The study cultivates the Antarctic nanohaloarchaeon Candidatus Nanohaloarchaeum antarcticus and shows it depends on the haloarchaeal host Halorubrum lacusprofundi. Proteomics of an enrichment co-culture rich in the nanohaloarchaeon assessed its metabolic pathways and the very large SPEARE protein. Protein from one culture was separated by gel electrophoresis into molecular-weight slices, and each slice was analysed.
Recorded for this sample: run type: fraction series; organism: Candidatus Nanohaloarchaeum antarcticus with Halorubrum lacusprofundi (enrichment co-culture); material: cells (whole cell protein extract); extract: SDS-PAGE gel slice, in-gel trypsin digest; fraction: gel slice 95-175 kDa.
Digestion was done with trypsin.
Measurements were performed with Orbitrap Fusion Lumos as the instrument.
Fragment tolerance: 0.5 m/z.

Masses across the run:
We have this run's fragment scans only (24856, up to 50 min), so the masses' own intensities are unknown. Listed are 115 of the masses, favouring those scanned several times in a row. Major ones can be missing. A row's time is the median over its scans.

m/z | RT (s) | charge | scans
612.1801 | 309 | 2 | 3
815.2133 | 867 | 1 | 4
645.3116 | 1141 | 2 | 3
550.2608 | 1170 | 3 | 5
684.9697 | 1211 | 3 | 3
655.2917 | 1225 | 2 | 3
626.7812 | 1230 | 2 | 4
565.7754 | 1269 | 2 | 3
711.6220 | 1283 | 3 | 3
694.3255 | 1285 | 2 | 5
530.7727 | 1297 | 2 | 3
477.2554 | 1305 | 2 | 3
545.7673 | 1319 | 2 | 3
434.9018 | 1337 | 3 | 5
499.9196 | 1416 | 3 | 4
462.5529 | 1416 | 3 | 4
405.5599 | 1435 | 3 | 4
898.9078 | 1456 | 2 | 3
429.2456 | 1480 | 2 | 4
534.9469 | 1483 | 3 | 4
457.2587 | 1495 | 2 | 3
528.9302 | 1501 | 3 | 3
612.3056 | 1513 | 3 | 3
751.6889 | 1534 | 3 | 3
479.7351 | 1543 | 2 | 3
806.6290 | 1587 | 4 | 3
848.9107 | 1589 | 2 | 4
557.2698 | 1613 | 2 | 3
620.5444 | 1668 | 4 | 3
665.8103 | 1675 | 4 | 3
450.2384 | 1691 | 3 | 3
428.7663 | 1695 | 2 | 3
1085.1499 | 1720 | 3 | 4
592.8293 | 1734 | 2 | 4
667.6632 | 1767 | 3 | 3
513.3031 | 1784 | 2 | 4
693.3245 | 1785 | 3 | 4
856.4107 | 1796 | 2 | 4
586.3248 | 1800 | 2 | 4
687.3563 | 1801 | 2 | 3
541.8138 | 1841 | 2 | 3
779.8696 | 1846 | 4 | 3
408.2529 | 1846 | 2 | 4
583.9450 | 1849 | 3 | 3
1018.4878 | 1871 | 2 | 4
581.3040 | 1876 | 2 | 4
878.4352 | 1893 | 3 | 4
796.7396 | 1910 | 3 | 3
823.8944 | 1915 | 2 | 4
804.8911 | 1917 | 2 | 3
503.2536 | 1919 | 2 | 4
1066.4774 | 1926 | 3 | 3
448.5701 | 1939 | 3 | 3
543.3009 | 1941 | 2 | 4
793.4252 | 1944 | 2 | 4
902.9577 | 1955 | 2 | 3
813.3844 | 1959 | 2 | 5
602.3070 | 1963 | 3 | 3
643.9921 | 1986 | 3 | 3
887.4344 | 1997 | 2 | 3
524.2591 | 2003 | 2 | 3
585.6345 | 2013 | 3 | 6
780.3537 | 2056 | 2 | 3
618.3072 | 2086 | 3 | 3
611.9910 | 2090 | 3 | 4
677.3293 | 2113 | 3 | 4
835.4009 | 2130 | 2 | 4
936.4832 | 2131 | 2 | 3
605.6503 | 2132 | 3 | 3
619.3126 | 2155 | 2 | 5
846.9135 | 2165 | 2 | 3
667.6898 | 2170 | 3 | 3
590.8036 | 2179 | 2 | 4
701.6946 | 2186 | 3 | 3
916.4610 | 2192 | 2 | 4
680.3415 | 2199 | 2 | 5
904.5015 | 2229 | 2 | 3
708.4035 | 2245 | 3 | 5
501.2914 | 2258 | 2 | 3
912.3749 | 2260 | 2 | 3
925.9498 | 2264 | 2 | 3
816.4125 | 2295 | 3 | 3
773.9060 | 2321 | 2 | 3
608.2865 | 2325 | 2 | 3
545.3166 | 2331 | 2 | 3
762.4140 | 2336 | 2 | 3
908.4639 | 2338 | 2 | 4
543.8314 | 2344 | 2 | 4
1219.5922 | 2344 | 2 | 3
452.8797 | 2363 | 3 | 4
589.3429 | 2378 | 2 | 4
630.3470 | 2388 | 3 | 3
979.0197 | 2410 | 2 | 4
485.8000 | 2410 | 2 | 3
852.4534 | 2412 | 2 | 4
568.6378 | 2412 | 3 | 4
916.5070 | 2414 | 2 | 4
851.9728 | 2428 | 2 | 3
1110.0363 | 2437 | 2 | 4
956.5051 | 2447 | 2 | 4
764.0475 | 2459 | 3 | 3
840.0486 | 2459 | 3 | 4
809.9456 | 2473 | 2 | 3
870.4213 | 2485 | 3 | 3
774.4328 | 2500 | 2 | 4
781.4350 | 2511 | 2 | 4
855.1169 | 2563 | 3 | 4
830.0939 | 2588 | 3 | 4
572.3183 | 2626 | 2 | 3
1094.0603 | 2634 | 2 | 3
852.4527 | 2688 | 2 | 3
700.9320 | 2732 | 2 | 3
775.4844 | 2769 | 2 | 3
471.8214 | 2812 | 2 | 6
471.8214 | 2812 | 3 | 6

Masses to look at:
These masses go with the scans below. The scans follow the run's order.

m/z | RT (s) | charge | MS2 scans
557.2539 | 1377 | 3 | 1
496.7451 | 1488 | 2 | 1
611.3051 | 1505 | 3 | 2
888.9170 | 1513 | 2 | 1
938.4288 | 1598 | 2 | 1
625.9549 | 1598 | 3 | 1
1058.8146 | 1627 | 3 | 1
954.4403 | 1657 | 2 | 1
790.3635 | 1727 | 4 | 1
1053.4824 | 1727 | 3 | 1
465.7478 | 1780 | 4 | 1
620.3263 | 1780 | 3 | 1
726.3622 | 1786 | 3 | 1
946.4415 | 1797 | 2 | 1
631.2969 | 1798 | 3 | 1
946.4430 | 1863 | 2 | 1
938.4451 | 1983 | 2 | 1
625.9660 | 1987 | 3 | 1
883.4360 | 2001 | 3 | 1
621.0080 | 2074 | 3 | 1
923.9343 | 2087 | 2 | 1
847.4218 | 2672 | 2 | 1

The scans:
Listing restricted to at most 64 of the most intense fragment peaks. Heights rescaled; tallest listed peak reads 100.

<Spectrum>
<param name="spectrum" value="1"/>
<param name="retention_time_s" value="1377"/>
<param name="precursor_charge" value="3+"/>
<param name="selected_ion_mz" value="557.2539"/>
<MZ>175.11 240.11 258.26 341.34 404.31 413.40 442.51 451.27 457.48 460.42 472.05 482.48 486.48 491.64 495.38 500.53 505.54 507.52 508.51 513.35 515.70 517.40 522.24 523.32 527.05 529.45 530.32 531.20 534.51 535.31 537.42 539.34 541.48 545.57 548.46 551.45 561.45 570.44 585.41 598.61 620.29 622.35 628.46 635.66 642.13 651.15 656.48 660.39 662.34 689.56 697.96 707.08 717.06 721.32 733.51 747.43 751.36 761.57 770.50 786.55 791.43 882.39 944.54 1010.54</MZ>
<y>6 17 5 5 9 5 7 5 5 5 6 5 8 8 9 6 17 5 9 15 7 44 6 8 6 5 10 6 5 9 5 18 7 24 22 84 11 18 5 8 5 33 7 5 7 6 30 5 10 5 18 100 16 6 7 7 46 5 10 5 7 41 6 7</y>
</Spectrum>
Explained peaks: 175.11 = y1 +R | 404.31 = y3 +ND | 622.35 = y5 +AF | 751.36 = y6 +E | 882.39 = y7 +M | 1010.54 = y8 +K | 570.44 = y9^2+ +E | 656.48 = y11^2+ +GD | 707.08 = y12^2+ +T | 258.26 = b2 +EK | 660.39 = b6 | 460.42 = b8^2+ +KM | 561.45 = y9-H2O^2+ | 697.96 = y12-H2O^2+ | 240.11 = b2-H2O | 513.35 = b5-H2O
Ranked matches:
1. EKTGDEKMEAFNDR (99%)

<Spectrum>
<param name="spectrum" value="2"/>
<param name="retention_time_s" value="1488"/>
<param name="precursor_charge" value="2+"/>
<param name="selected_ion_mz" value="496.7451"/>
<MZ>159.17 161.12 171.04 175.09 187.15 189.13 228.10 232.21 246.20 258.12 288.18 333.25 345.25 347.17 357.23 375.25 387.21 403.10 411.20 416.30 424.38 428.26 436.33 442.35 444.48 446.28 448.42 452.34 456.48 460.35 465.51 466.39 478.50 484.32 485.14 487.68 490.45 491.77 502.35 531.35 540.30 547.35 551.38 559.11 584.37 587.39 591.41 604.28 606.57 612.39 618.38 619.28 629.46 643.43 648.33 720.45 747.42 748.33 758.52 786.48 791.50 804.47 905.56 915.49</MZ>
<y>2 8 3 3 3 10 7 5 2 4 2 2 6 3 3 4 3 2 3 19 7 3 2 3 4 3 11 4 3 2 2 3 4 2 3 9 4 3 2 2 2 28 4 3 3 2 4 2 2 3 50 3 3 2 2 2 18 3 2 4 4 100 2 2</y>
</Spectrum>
Explained peaks: 175.09 = y1 +R | 232.21 = y2 +G | 345.25 = y3 +I | 416.30 = y4 +A | 547.35 = y5 +M | 618.38 = y6 +A | 747.42 = y7 +E | 804.47 = y8 +G | 905.56 = y9 +T | 189.13 = b2 +ST | 246.20 = b3 +G | 375.25 = b4 +E | 446.28 = b5 +A | 648.33 = b7 +MA | 786.48 = y8-H2O | 171.04 = b2-H2O | 228.10 = b3-H2O | 357.23 = b4-H2O | 428.26 = b5-H2O | 161.12 = a2 | 347.17 = a4 | 487.68 = prec-H2O^2+ | 619.28 = y6 isotope | 748.33 = y7 isotope
Ranked matches:
1. STGEAMAIGR (99%)

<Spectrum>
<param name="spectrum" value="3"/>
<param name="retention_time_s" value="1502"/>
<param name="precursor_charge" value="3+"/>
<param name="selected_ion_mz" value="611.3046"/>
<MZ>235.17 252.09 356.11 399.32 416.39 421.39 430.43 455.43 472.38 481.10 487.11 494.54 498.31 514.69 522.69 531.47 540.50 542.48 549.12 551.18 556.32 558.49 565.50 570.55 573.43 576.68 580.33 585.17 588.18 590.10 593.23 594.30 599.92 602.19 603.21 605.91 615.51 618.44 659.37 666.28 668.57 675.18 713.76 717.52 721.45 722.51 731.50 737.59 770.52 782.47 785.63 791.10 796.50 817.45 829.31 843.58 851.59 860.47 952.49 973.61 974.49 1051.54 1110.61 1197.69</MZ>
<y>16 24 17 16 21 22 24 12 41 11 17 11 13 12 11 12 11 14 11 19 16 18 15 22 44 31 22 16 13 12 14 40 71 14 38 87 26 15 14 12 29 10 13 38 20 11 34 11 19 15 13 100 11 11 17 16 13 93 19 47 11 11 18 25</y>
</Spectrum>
Explained peaks: 472.38 = y4 | 603.21 = y5 +M | 731.50 = y6 +Q | 860.47 = y7 +E | 973.61 = y8 +I | 1110.61 = y9 +H | 1197.69 = y10 +S | 717.52 = y12^2+ +VH | 791.10 = y13^2+ +F | 573.43 = y14^3+ +H | 252.09 = b2 +NH | 399.32 = b3 +F | 498.31 = b4 +V | 430.43 = b7^2+ +HSH | 615.51 = b10^2+ +IEQ | 235.17 = b2-NH3 | 421.39 = b7-H2O^2+ | 542.48 = b9-H2O^2+ | 974.49 = y8 isotope
Ranked matches:
1. NHFVHSHIEQMPISR (99%)

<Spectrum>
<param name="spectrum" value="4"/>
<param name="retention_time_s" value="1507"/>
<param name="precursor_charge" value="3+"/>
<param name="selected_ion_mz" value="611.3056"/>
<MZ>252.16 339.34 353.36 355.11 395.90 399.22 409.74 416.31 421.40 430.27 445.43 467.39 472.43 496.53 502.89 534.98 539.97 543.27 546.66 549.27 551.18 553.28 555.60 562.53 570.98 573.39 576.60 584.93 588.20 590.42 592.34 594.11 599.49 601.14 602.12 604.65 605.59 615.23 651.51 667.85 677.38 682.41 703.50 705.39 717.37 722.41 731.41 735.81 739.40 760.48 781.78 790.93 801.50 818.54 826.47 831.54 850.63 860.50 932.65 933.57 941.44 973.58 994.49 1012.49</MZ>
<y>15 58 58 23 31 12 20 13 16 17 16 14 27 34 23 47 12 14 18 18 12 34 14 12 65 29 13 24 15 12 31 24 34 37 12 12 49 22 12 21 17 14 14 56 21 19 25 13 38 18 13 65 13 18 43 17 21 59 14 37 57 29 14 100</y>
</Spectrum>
Same precursor as scan 3 and at about the same time. The peaks in common include that scan's b7^2+, b10^2+, y4, y6, y7, y8, y12^2+ and y13^2+.
Explained peaks: 472.43 = y4 | 731.41 = y6 +QM | 860.50 = y7 +E | 973.58 = y8 +I | 599.49 = y10^2+ +SH | 667.85 = y11^2+ +H | 717.37 = y12^2+ +V | 790.93 = y13^2+ +F | 252.16 = b2 +NH | 399.22 = b3 +F | 722.41 = b6 +VHS | 430.27 = b7^2+ +H | 551.18 = b9^2+ +IE | 615.23 = b10^2+ +Q | 605.59 = prec-H2O^3+
Ranked matches:
1. NHFVHSHIEQMPISR (99%)

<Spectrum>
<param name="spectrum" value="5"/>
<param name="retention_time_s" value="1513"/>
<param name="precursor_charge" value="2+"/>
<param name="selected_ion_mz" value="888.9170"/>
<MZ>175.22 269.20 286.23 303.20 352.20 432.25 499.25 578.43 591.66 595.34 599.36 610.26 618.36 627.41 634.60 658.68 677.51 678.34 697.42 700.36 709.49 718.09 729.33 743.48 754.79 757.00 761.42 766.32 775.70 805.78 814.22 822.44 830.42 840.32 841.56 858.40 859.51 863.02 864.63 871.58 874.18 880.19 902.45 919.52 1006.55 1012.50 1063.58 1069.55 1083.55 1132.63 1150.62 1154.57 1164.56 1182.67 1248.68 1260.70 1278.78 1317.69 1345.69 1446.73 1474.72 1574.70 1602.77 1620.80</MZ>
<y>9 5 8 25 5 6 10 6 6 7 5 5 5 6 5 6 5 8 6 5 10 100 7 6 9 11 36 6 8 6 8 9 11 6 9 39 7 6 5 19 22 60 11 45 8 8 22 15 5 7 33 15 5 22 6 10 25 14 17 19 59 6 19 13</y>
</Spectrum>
Explained peaks: 175.22 = y1 +R | 303.20 = y2 +Q | 432.25 = y3 +E | 595.34 = y4 +Y | 822.44 = y7 +GGL | 919.52 = y8 +P | 1006.55 = y9 +S | 1063.58 = y10 +G | 1150.62 = y11 +S | 1278.78 = y12 +Q | 718.09 = y13^2+ +R | 775.70 = y14^2+ +D | 499.25 = b4 | 627.41 = b5 +Q | 858.40 = b8 +SGS | 1012.50 = b10 +PG | 1069.55 = b11 +G | 1182.67 = b12 +L | 1345.69 = b13 +Y | 1474.72 = b14 +E | 1602.77 = b15 +Q | 286.23 = y2-NH3 | 578.43 = y4-NH3 | 902.45 = y8-NH3 | 1132.63 = y11-H2O | 1260.70 = y12-H2O | 610.26 = b5-NH3 | 697.42 = b6-NH3 | 840.32 = b8-H2O | 1164.56 = b12-H2O | 599.36 = a5 | 743.48 = a7 | 830.42 = a8 | 1154.57 = a12 | 1317.69 = a13 | 1446.73 = a14 | 1574.70 = a15 | 880.19 = prec-H2O^2+ | 859.51 = b8 isotope
Ranked matches:
1. (ac)-ANDRQSGSPGGLYEQR (99%)

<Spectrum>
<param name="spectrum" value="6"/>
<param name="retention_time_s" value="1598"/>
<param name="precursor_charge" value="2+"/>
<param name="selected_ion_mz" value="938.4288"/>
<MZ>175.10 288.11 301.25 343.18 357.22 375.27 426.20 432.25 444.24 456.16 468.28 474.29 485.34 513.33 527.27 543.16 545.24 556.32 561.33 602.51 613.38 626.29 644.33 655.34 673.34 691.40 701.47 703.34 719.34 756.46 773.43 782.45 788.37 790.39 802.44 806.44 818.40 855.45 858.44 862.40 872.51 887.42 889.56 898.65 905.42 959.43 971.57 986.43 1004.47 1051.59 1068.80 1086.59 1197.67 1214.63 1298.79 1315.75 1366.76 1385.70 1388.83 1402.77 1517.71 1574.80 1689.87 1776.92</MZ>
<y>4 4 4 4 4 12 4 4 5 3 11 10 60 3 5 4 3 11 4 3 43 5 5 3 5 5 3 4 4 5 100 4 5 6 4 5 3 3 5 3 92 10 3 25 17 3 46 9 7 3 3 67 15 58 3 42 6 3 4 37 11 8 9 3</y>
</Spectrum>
Explained peaks: 175.10 = y1 +R | 485.34 = y4 +PNV | 556.32 = y5 +A | 613.38 = y6 +G | 773.43 = y7 +C(cam) | 872.51 = y8 +V | 971.57 = y9 +V | 1086.59 = y10 +D | 1214.63 = y11 +Q | 1315.75 = y12 +T | 1402.77 = y13 +S | 1517.71 = y14 +D | 1574.80 = y15 +G | 1689.87 = y16 +D | 1776.92 = y17 +S | 474.29 = b5 | 561.33 = b6 +S | 790.39 = b8 +TQ | 905.42 = b9 +D | 1004.47 = b10 +V | 468.28 = y4-NH3 | 756.46 = y7-NH3 | 855.45 = y8-NH3 | 1197.67 = y11-NH3 | 1298.79 = y12-NH3 | 1385.70 = y13-NH3 | 456.16 = b5-H2O | 543.16 = b6-H2O | 644.33 = b7-H2O | 887.42 = b9-H2O | 986.43 = b10-H2O
Ranked matches:
1. VSDGDSTQDVVC(cam)GAPNVR (99%)

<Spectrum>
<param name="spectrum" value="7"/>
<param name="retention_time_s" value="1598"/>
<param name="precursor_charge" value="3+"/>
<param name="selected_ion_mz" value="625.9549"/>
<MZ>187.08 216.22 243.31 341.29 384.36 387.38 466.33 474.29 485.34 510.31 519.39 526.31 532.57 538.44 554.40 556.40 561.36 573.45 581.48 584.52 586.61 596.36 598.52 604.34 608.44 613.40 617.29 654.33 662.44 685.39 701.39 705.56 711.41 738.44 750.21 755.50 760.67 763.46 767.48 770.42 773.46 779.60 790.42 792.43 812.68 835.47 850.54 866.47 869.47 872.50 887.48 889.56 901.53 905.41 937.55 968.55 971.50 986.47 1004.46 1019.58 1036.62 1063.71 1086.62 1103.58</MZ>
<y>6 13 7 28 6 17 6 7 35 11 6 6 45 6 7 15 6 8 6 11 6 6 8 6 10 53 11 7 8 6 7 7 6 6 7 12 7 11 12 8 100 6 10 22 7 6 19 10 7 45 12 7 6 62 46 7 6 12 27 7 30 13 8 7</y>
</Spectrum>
The same neutral mass as scan 6, at another charge and at about the same time. The peaks in common include that scan's b10, y4, y5, y6, y7, y8, y9 and y10.
Explained peaks: 485.34 = y4 | 243.31 = y4^2+ | 556.40 = y5 +A | 613.40 = y6 +G | 773.46 = y7 +C(cam) | 387.38 = y7^2+ | 872.50 = y8 +V | 971.50 = y9 +V | 1086.62 = y10 +D | 187.08 = b2 +VS | 474.29 = b5 +DGD | 561.36 = b6 +S | 662.44 = b7 +T | 790.42 = b8 +Q | 905.41 = b9 +D | 1004.46 = b10 +V | 1103.58 = b11 +V | 538.44 = y5-H2O | 596.36 = y6-NH3 | 755.50 = y7-H2O | 341.29 = b4-H2O | 887.48 = b9-H2O | 986.47 = b10-H2O
Ranked matches:
1. VSDGDSTQDVVC(cam)GAPNVR (99%)

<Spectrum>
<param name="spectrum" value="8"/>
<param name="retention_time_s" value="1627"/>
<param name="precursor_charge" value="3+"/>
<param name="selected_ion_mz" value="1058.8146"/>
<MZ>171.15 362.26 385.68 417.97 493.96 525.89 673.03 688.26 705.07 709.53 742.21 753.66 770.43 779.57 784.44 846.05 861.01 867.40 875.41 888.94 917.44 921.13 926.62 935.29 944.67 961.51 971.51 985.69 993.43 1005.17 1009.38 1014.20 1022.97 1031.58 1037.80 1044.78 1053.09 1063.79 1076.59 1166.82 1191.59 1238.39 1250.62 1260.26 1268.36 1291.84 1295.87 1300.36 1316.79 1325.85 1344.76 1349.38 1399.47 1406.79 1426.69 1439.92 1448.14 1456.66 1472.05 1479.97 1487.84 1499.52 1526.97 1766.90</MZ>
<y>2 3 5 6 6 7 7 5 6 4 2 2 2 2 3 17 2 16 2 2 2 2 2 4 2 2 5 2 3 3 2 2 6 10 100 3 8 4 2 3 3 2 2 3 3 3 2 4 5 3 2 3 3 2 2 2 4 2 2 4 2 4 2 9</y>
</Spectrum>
Explained peaks: 417.97 = y6^2+ | 705.07 = y12^2+ | 921.13 = y16^2+ | 1063.79 = y18^2+ +ER | 709.53 = y18^3+ | 1300.36 = y23^2+ | 867.40 = y23^3+ | 362.26 = b3 +VVY | 1766.90 = b16 | 1031.58 = b10-H2O | 171.15 = a2 | 1053.09 = prec-H2O^3+
Ranked matches:
1. VVYVDGETADERGYPDTAADTDM(ox)RENLR (90%)

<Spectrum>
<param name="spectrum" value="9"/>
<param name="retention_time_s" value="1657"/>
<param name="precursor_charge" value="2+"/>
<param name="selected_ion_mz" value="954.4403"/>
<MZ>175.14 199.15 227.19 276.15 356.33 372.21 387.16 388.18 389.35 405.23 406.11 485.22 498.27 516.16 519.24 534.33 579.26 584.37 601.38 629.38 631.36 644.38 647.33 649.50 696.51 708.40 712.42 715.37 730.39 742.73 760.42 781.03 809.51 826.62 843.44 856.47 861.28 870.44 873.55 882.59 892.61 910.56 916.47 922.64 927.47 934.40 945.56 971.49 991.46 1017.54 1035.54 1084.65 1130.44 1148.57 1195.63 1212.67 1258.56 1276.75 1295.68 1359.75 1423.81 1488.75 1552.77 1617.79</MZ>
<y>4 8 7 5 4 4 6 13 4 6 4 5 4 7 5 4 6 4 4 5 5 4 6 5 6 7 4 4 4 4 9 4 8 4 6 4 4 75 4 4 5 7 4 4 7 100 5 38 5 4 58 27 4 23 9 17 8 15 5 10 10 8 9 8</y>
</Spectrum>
Explained peaks: 175.14 = y1 +R | 579.26 = y4 +M(ox)QE | 708.40 = y5 +E | 934.40 = y7 +PE | 1035.54 = y8 +T | 1148.57 = y9 +L | 1276.75 = y10 +Q | 1423.81 = y11 +M(ox) | 712.42 = y11^2+ | 1552.77 = y12 +E | 227.19 = b2 +LI | 356.33 = b3 +E | 485.22 = b4 +E | 760.42 = b6 +M(ox)Q | 873.55 = b7 +L | 916.47 = y7-H2O | 1017.54 = y8-H2O | 1258.56 = y10-H2O | 856.47 = b7-NH3 | 199.15 = a2 | 945.56 = prec-H2O^2+
Ranked matches:
1. LIEEM(ox)QLTPEEM(ox)QER (99%)

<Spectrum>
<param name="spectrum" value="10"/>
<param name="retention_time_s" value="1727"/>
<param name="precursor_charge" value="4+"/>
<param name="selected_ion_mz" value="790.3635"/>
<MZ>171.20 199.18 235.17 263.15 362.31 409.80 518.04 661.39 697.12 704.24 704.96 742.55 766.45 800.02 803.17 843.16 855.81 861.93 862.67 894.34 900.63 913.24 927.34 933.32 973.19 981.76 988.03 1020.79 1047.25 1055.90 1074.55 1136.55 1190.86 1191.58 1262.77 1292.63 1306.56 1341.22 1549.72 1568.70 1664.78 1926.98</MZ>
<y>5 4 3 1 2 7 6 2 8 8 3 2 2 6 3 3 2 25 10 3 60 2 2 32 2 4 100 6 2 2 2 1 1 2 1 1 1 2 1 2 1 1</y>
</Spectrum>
Compared with scan 8, the neutral mass is about 16.00 Da lighter. Shared peaks include scan 8's b3. Moved by the same mass, divided by the ion's charge: that scan's y6^2+ to 409.80, y12^2+ to 697.12, y16^2+ to 913.24, y18^3+ to 704.24, y23^3+ to 861.93.
Explained peaks: 409.80 = y6^2+ | 518.04 = y8^2+ +TD | 697.12 = y12^2+ | 803.17 = y14^2+ +PD | 913.24 = y16^2+ +GY | 661.39 = y17^3+ +R | 704.24 = y18^3+ +E | 800.02 = y21^3+ +TAD | 843.16 = y22^3+ +E | 861.93 = y23^3+ +G | 1020.79 = y27^3+ | 199.18 = b2 +VV | 362.31 = b3 +Y | 171.20 = a2 | 933.32 = y7 or y25^3+
Ranked matches:
1. VVYVDGETADERGYPDTAADTDMRENLR (99%)

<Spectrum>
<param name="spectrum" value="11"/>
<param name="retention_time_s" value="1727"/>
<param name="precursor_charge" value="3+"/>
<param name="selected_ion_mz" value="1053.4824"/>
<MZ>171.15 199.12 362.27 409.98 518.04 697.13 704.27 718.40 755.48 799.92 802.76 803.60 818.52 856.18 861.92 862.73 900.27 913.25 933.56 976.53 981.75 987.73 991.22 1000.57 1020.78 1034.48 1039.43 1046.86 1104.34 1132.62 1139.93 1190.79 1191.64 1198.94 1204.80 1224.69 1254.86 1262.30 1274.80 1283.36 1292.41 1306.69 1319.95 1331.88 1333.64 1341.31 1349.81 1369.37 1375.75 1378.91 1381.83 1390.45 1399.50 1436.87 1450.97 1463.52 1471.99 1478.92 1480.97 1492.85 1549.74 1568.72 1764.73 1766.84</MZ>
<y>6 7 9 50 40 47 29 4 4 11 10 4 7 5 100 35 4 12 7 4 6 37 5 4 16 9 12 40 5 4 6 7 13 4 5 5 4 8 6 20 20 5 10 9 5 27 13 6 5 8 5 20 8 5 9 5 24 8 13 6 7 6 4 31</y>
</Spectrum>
Same neutral mass as scan 10, in a different charge state and at about the same time. The peaks in common include that scan's y8^2+, y12^2+, y14^2+, y16^2+, y18^3+, y21^3+, y23^3+ and y27^3+.
Explained peaks: 818.52 = y6 | 409.98 = y6^2+ | 933.56 = y7 +D | 1034.48 = y8 +T | 518.04 = y8^2+ | 697.13 = y12^2+ | 802.76 = y14^2+ +PD | 913.25 = y16^2+ +GY | 991.22 = y17^2+ +R | 704.27 = y18^3+ +E | 1198.94 = y21^2+ +TAD | 799.92 = y21^3+ | 1292.41 = y23^2+ +GE | 861.92 = y23^3+ | 1349.81 = y24^2+ +D | 900.27 = y24^3+ | 1399.50 = y25^2+ +V | 1480.97 = y26^2+ +Y | 987.73 = y26^3+ | 1020.78 = y27^3+ +V | 199.12 = b2 +VV | 362.27 = b3 +Y | 1766.84 = b16 | 1492.85 = b27^2+ | 1132.62 = y9-NH3 | 1375.75 = y12-NH3 | 1283.36 = y23-H2O^2+ | 171.15 = a2 | 1390.45 = y25-H2O^2+ or y25-NH3^2+ | 1471.99 = y26-H2O^2+ or y26-NH3^2+
Ranked matches:
1. VVYVDGETADERGYPDTAADTDMRENLR (99%)

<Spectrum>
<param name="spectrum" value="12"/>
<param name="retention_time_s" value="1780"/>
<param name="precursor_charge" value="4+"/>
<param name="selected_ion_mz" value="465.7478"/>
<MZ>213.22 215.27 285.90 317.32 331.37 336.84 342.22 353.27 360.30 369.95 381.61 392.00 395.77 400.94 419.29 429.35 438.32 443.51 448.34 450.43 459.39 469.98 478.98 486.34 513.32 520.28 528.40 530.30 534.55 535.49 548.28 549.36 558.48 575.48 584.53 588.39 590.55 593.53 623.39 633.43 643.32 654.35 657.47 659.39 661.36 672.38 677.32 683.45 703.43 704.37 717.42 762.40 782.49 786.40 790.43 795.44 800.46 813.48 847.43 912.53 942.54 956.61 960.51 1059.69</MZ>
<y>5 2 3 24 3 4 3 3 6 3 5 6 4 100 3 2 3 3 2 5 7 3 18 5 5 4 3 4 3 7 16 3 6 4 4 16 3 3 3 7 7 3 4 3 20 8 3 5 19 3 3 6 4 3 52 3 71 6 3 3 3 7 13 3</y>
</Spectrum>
Explained peaks: 360.30 = y3 +GRK | 459.39 = y4 +V | 588.39 = y5 +E | 703.43 = y6 +D | 800.46 = y7 +P | 450.43 = y8^2+ +V | 956.61 = y9 +G | 478.98 = y9^2+ | 535.49 = y10^2+ +I | 419.29 = b3 +FDR | 548.28 = b4 +E | 661.36 = b5 +I | 790.43 = b6 +E | 960.51 = b8 +IG | 1059.69 = b9 +V | 782.49 = y7-H2O | 643.32 = b5-H2O | 942.54 = b8-H2O | 549.36 = b4 isotope | 704.37 = y6 isotope
Ranked matches:
1. FDREIEIGVPDEVGRK picked at isotope +1 (99%)

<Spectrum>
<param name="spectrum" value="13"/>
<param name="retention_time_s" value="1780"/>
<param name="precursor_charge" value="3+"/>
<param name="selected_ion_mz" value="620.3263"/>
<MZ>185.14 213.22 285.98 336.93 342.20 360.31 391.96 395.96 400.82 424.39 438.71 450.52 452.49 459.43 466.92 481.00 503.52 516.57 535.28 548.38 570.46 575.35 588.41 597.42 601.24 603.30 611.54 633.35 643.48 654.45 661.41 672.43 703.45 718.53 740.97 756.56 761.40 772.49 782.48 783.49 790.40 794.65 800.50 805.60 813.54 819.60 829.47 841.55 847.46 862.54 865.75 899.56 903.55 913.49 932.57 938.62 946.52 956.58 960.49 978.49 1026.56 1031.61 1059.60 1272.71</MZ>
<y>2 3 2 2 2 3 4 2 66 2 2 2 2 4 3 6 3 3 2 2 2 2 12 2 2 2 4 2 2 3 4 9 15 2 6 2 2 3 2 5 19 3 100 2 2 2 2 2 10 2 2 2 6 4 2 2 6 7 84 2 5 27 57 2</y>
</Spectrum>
Explained peaks: 360.31 = y3 +GRK | 459.43 = y4 +V | 588.41 = y5 +E | 703.45 = y6 +D | 800.50 = y7 +P | 400.82 = y7^2+ | 899.56 = y8 +V | 450.52 = y8^2+ | 956.58 = y9 +G | 548.38 = b4 | 661.41 = b5 +I | 790.40 = b6 +E | 395.96 = b6^2+ | 903.55 = b7 +I | 960.49 = b8 +G | 1059.60 = b9 +V | 342.20 = y3-H2O | 783.49 = y7-NH3 | 938.62 = y9-H2O | 847.46 = y15-H2O^2+ | 772.49 = b6-H2O | 1031.61 = a9
Ranked matches:
1. FDREIEIGVPDEVGRK (99%)

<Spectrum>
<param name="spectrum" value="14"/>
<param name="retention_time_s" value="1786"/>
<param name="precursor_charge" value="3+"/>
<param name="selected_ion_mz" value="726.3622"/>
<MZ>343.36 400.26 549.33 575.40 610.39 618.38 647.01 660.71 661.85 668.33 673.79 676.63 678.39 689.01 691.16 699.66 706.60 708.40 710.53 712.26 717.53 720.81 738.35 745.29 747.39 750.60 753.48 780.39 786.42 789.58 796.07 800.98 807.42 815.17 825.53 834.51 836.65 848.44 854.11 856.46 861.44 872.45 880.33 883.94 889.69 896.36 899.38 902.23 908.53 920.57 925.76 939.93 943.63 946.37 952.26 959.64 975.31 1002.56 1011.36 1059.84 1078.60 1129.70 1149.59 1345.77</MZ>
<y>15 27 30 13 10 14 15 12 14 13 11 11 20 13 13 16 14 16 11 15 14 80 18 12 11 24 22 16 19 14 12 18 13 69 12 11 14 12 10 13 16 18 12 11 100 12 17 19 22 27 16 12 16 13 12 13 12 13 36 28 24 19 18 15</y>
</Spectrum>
Explained peaks: 549.33 = y4 | 678.39 = y5 +E | 807.42 = y6 +E | 908.53 = y7 +T | 1078.60 = y9 +GL | 1149.59 = y10 +A | 575.40 = y10^2+ | 1345.77 = y12 +PV | 889.69 = y15^2+ +ERF | 1011.36 = y18^2+ +AGD | 400.26 = b4 | 343.36 = b6^2+ +ER | 750.60 = b14^2+ | 815.17 = b15^2+ +E | 920.57 = b17^2+ +PN | 720.81 = prec-H2O^3+
Ranked matches:
1. RAGDERFPVAGLTEEPNYR (99%)

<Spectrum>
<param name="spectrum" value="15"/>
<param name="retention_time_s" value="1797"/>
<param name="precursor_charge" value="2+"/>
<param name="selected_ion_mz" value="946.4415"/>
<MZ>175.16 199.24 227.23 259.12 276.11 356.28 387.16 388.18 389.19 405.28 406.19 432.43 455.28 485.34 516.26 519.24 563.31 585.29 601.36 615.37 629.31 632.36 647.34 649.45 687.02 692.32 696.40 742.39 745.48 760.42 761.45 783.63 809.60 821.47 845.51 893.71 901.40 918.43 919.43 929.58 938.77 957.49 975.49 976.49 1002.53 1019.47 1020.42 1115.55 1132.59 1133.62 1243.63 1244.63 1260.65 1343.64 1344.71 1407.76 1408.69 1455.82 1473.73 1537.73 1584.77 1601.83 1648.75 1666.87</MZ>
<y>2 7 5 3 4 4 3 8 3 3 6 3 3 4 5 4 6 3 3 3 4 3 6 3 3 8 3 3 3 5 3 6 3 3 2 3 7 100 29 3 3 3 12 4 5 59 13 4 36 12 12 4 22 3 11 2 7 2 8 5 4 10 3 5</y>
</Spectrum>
Relative to scan 9, the neutral mass is about 16.00 Da lighter. The peaks in common include that scan's b2, b3, b4, b6 and y1. Moved by the same mass: scan 9's y4 to 563.31, y5 to 692.32, y7 to 918.43, y8 to 1019.47, y9 to 1132.59.
Explained peaks: 175.16 = y1 +R | 563.31 = y4 +MQE | 692.32 = y5 +E | 821.47 = y6 +E | 918.43 = y7 +P | 1019.47 = y8 +T | 1132.59 = y9 +L | 1260.65 = y10 +Q | 1407.76 = y11 +M(ox) | 227.23 = b2 +LI | 356.28 = b3 +E | 485.34 = b4 +E | 632.36 = b5 +M(ox) | 760.42 = b6 +Q | 901.40 = y7-NH3 | 1002.53 = y8-NH3 | 1115.55 = y9-NH3 | 1243.63 = y10-NH3 | 1648.75 = y13-NH3 | 742.39 = b6-H2O | 957.49 = b8-NH3 | 199.24 = a2 | 845.51 = a7 | 761.45 = b6 isotope | 919.43 = y7 isotope | 1020.42 = y8 isotope | 1133.62 = y9 isotope | 1244.63 = y10-NH3 isotope
Ranked matches:
1. LIEEM(ox)QLTPEEMQER (99%)

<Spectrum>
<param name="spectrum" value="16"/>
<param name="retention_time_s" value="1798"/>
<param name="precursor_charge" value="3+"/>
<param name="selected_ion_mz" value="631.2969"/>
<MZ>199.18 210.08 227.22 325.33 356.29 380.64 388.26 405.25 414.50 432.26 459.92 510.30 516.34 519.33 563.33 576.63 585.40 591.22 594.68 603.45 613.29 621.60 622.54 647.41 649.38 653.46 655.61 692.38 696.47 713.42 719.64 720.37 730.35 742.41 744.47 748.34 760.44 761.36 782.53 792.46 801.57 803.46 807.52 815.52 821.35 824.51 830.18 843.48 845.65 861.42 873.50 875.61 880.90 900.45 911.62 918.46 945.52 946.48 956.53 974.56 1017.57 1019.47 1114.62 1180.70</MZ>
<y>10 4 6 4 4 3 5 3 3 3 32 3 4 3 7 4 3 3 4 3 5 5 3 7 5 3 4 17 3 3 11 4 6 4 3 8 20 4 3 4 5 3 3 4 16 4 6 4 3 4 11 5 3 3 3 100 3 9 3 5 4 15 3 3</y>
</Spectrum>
Same neutral mass as scan 15, at another charge and at about the same time. Shared peaks include that scan's b2, b3, b6, y4, y5, y6, y7 and y8.
Explained peaks: 432.26 = y3 +QER | 563.33 = y4 +M | 692.38 = y5 +E | 821.35 = y6 +E | 918.46 = y7 +P | 459.92 = y7^2+ | 1019.47 = y8 +T | 510.30 = y8^2+ | 227.22 = b2 +LI | 356.29 = b3 +E | 760.44 = b6 +EM(ox)Q | 873.50 = b7 +L | 974.56 = b8 +T | 803.46 = y6-H2O | 900.45 = y7-H2O | 1114.62 = y9-H2O | 742.41 = b6-H2O | 956.53 = b8-H2O | 199.18 = a2 | 761.36 = b6 isotope
Ranked matches:
1. LIEEM(ox)QLTPEEMQER (99%)

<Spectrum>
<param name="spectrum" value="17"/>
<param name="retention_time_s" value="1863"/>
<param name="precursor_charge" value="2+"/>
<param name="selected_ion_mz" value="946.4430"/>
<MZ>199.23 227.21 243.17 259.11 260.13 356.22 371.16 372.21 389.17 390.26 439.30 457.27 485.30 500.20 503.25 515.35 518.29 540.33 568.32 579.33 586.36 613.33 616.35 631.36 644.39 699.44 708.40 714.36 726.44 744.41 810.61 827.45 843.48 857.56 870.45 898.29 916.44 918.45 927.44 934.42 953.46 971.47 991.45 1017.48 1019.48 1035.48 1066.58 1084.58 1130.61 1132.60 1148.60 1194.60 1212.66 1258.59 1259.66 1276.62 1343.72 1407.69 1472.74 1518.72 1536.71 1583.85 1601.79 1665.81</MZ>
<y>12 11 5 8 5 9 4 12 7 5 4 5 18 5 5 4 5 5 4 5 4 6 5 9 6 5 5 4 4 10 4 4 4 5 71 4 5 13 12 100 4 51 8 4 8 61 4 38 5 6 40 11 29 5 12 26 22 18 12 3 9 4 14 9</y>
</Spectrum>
Same precursor as scan 15. A modification may sit on another residue here, which would move the fragments between the two sites. The peaks in common include scan 15's b2, b3, b4 and y11.
Explained peaks: 579.33 = y4 | 708.40 = y5 +E | 934.42 = y7 +PE | 1035.48 = y8 +T | 518.29 = y8^2+ | 1148.60 = y9 +L | 1276.62 = y10 +Q | 1407.69 = y11 +M | 1536.71 = y12 +E | 1665.81 = y13 +E | 227.21 = b2 +LI | 356.22 = b3 +E | 485.30 = b4 +E | 616.35 = b5 +M | 744.41 = b6 +Q | 857.56 = b7 +L | 916.44 = y7-H2O | 1017.48 = y8-H2O | 1130.61 = y9-H2O | 1258.59 = y10-H2O | 1259.66 = y10-NH3 | 1518.72 = y12-H2O | 726.44 = b6-H2O | 199.23 = a2 | 457.27 = a4
Ranked matches:
1. LIEEMQLTPEEM(ox)QER (99%)

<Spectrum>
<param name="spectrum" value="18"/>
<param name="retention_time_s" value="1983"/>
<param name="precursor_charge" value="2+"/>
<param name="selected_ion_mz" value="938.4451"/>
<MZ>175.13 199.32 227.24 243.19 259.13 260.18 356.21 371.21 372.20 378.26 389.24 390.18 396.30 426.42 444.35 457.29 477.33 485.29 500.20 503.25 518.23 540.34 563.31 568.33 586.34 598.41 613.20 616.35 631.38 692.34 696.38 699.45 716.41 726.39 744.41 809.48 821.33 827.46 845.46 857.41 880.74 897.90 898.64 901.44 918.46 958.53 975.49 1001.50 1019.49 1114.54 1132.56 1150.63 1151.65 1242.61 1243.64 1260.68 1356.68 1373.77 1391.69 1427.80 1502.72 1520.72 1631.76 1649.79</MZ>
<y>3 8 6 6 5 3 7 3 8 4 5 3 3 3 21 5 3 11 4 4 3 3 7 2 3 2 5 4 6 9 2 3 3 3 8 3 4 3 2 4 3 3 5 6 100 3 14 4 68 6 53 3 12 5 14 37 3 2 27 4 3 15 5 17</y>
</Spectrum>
Relative to scan 15, this peptide measures about 15.99 Da lighter. Shared peaks include that scan's y1, y4, y5, y6, y7, y8, y9 and y10. Moved by the same mass: that scan's b5 to 616.35, b6 to 744.41, y11 to 1391.69.
Explained peaks: 175.13 = y1 +R | 563.31 = y4 +MQE | 692.34 = y5 +E | 821.33 = y6 +E | 918.46 = y7 +P | 1019.49 = y8 +T | 1132.56 = y9 +L | 1260.68 = y10 +Q | 1391.69 = y11 +M | 696.38 = y11^2+ | 1520.72 = y12 +E | 1649.79 = y13 +E | 227.24 = b2 +LI | 356.21 = b3 +E | 485.29 = b4 +E | 616.35 = b5 +M | 744.41 = b6 +Q | 857.41 = b7 +L | 958.53 = b8 +T | 901.44 = y7-NH3 | 1001.50 = y8-H2O | 1114.54 = y9-H2O | 1242.61 = y10-H2O | 1243.64 = y10-NH3 | 1373.77 = y11-H2O | 1502.72 = y12-H2O | 1631.76 = y13-H2O | 598.41 = b5-H2O | 726.39 = b6-H2O | 1427.80 = b12-NH3 | 199.32 = a2 | 457.29 = a4 | 716.41 = a6
Ranked matches:
1. LIEEMQLTPEEMQER (99%)

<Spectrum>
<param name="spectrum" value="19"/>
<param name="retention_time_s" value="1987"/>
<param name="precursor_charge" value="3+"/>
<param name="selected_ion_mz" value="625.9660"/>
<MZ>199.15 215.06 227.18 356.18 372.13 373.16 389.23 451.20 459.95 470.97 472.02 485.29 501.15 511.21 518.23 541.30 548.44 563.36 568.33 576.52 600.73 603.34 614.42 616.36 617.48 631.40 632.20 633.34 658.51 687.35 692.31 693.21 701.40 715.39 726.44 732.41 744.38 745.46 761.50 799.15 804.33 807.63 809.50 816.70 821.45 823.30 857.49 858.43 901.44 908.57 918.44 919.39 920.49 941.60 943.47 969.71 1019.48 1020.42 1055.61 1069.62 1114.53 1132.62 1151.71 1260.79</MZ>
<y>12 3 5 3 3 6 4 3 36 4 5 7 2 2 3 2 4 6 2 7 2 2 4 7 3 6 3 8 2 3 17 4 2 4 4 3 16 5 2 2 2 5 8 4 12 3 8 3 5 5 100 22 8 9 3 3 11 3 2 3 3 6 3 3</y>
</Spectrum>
Same neutral mass as scan 18, at another charge and at about the same time. Shared peaks include scan 18's b6, b7, y4, y5, y6, y7, y8 and y9.
Explained peaks: 563.36 = y4 | 692.31 = y5 +E | 821.45 = y6 +E | 918.44 = y7 +P | 459.95 = y7^2+ | 1019.48 = y8 +T | 1132.62 = y9 +L | 227.18 = b2 +LI | 356.18 = b3 +E | 485.29 = b4 +E | 616.36 = b5 +M | 744.38 = b6 +Q | 857.49 = b7 +L | 1055.61 = b9 +TP | 804.33 = y6-NH3 | 901.44 = y7-NH3 | 1114.53 = y9-H2O | 726.44 = b6-H2O | 941.60 = b8-NH3 | 199.15 = a2 | 617.48 = b5 isotope | 693.21 = y5 isotope | 745.46 = b6 isotope | 858.43 = b7 isotope | 919.39 = y7 isotope | 1020.42 = y8 isotope
Ranked matches:
1. LIEEMQLTPEEMQER (99%)

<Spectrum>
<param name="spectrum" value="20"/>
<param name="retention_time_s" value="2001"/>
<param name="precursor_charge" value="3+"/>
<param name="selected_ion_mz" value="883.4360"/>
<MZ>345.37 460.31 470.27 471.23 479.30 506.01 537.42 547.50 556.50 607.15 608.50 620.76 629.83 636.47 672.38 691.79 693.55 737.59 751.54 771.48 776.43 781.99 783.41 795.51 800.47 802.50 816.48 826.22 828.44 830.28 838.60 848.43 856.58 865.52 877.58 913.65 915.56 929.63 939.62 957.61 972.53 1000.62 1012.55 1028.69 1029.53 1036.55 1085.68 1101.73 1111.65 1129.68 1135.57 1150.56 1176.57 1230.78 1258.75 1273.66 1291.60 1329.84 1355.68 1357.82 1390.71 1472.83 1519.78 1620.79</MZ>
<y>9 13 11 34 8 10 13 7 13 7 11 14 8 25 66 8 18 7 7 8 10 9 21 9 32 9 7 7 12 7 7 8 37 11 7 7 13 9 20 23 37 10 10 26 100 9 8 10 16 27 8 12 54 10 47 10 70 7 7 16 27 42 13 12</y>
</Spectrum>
Explained peaks: 345.37 = y3 +VAR | 460.31 = y4 +D | 672.38 = y6 +PD | 800.47 = y7 +Q | 915.56 = y8 +D | 972.53 = y9 +G | 1029.53 = y10 +G | 1176.57 = y11 +F | 1291.60 = y12 +D | 1390.71 = y13 +V | 1519.78 = y14 +E | 1620.79 = y15 +T | 537.42 = b5 | 636.47 = b6 +V | 693.55 = b7 +G | 856.58 = b8 +Y | 957.61 = b9 +T | 479.30 = b9^2+ | 1028.69 = b10 +A | 1129.68 = b11 +T | 1258.75 = b12 +E | 629.83 = b12^2+ | 1357.82 = b13 +V | 1472.83 = b14 +D | 783.41 = y7-NH3 | 1012.55 = y10-NH3 | 1273.66 = y12-H2O | 751.54 = y14-H2O^2+ | 838.60 = b8-H2O | 939.62 = b9-H2O | 1111.65 = b11-H2O | 608.50 = a6 | 929.63 = a9 | 1000.62 = a10 | 1101.73 = a11 | 1329.84 = a13 | 877.58 = prec-H2O^3+
Ranked matches:
1. VRAPLVGYTATEVDFGGDQPDDVAR (99%)

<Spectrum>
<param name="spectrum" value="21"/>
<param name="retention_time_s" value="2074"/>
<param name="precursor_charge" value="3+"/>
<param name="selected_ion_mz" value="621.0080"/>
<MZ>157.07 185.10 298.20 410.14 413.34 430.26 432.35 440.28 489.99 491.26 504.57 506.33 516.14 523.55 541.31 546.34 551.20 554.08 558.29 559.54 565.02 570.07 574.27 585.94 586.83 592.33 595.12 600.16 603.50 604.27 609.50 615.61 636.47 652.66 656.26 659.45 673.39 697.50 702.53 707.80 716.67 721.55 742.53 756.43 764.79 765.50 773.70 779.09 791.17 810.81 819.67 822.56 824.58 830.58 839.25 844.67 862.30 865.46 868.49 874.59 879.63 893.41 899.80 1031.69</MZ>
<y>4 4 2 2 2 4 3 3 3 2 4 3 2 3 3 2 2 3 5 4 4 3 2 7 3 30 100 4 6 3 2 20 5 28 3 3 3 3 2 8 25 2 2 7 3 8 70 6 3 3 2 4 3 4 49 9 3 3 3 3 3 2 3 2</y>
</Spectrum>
Explained peaks: 879.63 = y7 | 489.99 = y8^2+ +V | 595.12 = y10^2+ +PL | 652.66 = y11^2+ +D | 716.67 = y12^2+ +Q | 773.70 = y13^2+ +N | 839.25 = y14^2+ +M | 592.33 = y15^3+ +P | 185.10 = b2 +SP | 430.26 = b4 +MN | 558.29 = b5 +Q | 673.39 = b6 +D | 298.20 = b3-H2O | 707.80 = y12-H2O^2+ or y12-NH3^2+
Ranked matches:
1. SPMNQDPLVLIPRPQR (99%)

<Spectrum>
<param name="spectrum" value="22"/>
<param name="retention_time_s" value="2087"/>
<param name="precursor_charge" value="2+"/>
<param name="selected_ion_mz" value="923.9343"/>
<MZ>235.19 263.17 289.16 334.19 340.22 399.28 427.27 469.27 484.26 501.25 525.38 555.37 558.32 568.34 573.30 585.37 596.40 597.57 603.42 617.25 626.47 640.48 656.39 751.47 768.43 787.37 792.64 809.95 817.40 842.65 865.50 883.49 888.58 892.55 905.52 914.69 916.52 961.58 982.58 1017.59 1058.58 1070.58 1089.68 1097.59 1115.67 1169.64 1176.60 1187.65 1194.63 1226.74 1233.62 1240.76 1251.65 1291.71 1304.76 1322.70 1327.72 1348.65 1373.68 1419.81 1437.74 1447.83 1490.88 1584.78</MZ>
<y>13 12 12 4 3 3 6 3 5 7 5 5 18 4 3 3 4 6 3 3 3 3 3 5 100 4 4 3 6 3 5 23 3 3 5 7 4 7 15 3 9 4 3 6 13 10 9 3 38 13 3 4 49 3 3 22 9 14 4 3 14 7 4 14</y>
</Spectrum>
Explained peaks: 289.16 = y2 +NR | 501.25 = y4 +PD | 558.32 = y5 +G | 768.43 = y7 +PL | 883.49 = y8 +D | 982.58 = y9 +V | 1097.59 = y10 +D | 1194.63 = y11 +P | 1251.65 = y12 +G | 626.47 = y12^2+ | 1322.70 = y13 +A | 1437.74 = y14 +D | 1584.78 = y15 +F | 842.65 = y16^2+ +V | 263.17 = b2 +YV | 525.38 = b4 +FD | 596.40 = b5 +A | 1176.60 = b11 | 484.26 = y4-NH3 | 751.47 = y7-NH3 | 1233.62 = y12-H2O | 1304.76 = y13-H2O | 1419.81 = y14-H2O | 235.19 = a2 | 568.34 = a5
Ranked matches:
1. YVFDAGPDVDPLGPDNR (99%)

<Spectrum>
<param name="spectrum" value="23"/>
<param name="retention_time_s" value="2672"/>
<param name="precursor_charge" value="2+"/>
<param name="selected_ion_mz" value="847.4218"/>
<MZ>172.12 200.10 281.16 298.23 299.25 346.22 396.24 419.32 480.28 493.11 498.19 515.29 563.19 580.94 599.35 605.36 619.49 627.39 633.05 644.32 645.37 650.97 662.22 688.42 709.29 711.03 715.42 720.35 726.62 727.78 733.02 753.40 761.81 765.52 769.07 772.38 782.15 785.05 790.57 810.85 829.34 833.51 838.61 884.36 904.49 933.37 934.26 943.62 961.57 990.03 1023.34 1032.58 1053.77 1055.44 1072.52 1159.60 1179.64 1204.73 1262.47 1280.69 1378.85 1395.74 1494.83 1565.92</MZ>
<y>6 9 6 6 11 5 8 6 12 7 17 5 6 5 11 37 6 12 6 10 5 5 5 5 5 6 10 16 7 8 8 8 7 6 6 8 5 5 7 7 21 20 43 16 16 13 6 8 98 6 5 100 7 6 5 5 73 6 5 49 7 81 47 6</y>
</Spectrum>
Explained peaks: 419.32 = y3 +LMR | 605.36 = y4 +W | 720.35 = y5 +D | 833.51 = y6 +L | 904.49 = y7 +A | 961.57 = y8 +G | 1032.58 = y9 +A | 1179.64 = y10 +F | 1280.69 = y11 +T | 1395.74 = y12 +D | 1494.83 = y13 +V | 1565.92 = y14 +A | 200.10 = b2 +QA | 299.25 = b3 +V | 515.29 = b5 +DT | 662.22 = b6 +F | 943.62 = y8-H2O | 281.16 = b3-H2O | 396.24 = b4-H2O | 498.19 = b5-NH3 | 644.32 = b6-H2O | 715.42 = b7-H2O | 772.38 = b8-H2O | 1072.52 = b11-NH3 | 172.12 = a2 | 838.61 = prec-H2O^2+
Ranked matches:
1. QAVDTFAGALDWLMR (99%)

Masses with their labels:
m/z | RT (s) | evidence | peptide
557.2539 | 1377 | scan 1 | EKTGDEKMEAFNDR
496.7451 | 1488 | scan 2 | STGEAMAIGR
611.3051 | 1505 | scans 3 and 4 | NHFVHSHIEQMPISR
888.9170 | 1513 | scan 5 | (ac)-ANDRQSGSPGGLYEQR
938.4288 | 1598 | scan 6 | VSDGDSTQDVVC(cam)GAPNVR
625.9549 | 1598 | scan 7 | VSDGDSTQDVVC(cam)GAPNVR
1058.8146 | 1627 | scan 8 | VVYVDGETADERGYPDTAADTDM(ox)RENLR
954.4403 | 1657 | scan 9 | LIEEM(ox)QLTPEEM(ox)QER
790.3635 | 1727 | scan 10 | VVYVDGETADERGYPDTAADTDMRENLR
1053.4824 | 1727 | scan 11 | VVYVDGETADERGYPDTAADTDMRENLR
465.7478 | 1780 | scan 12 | FDREIEIGVPDEVGRK picked at isotope +1
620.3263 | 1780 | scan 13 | FDREIEIGVPDEVGRK
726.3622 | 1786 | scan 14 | RAGDERFPVAGLTEEPNYR
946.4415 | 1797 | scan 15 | LIEEM(ox)QLTPEEMQER
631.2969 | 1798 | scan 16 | LIEEM(ox)QLTPEEMQER
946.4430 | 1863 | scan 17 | LIEEMQLTPEEM(ox)QER
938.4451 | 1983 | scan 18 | LIEEMQLTPEEMQER
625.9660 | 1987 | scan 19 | LIEEMQLTPEEMQER
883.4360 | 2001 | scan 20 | VRAPLVGYTATEVDFGGDQPDDVAR
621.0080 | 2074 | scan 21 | SPMNQDPLVLIPRPQR
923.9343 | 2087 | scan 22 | YVFDAGPDVDPLGPDNR
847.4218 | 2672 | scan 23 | QAVDTFAGALDWLMR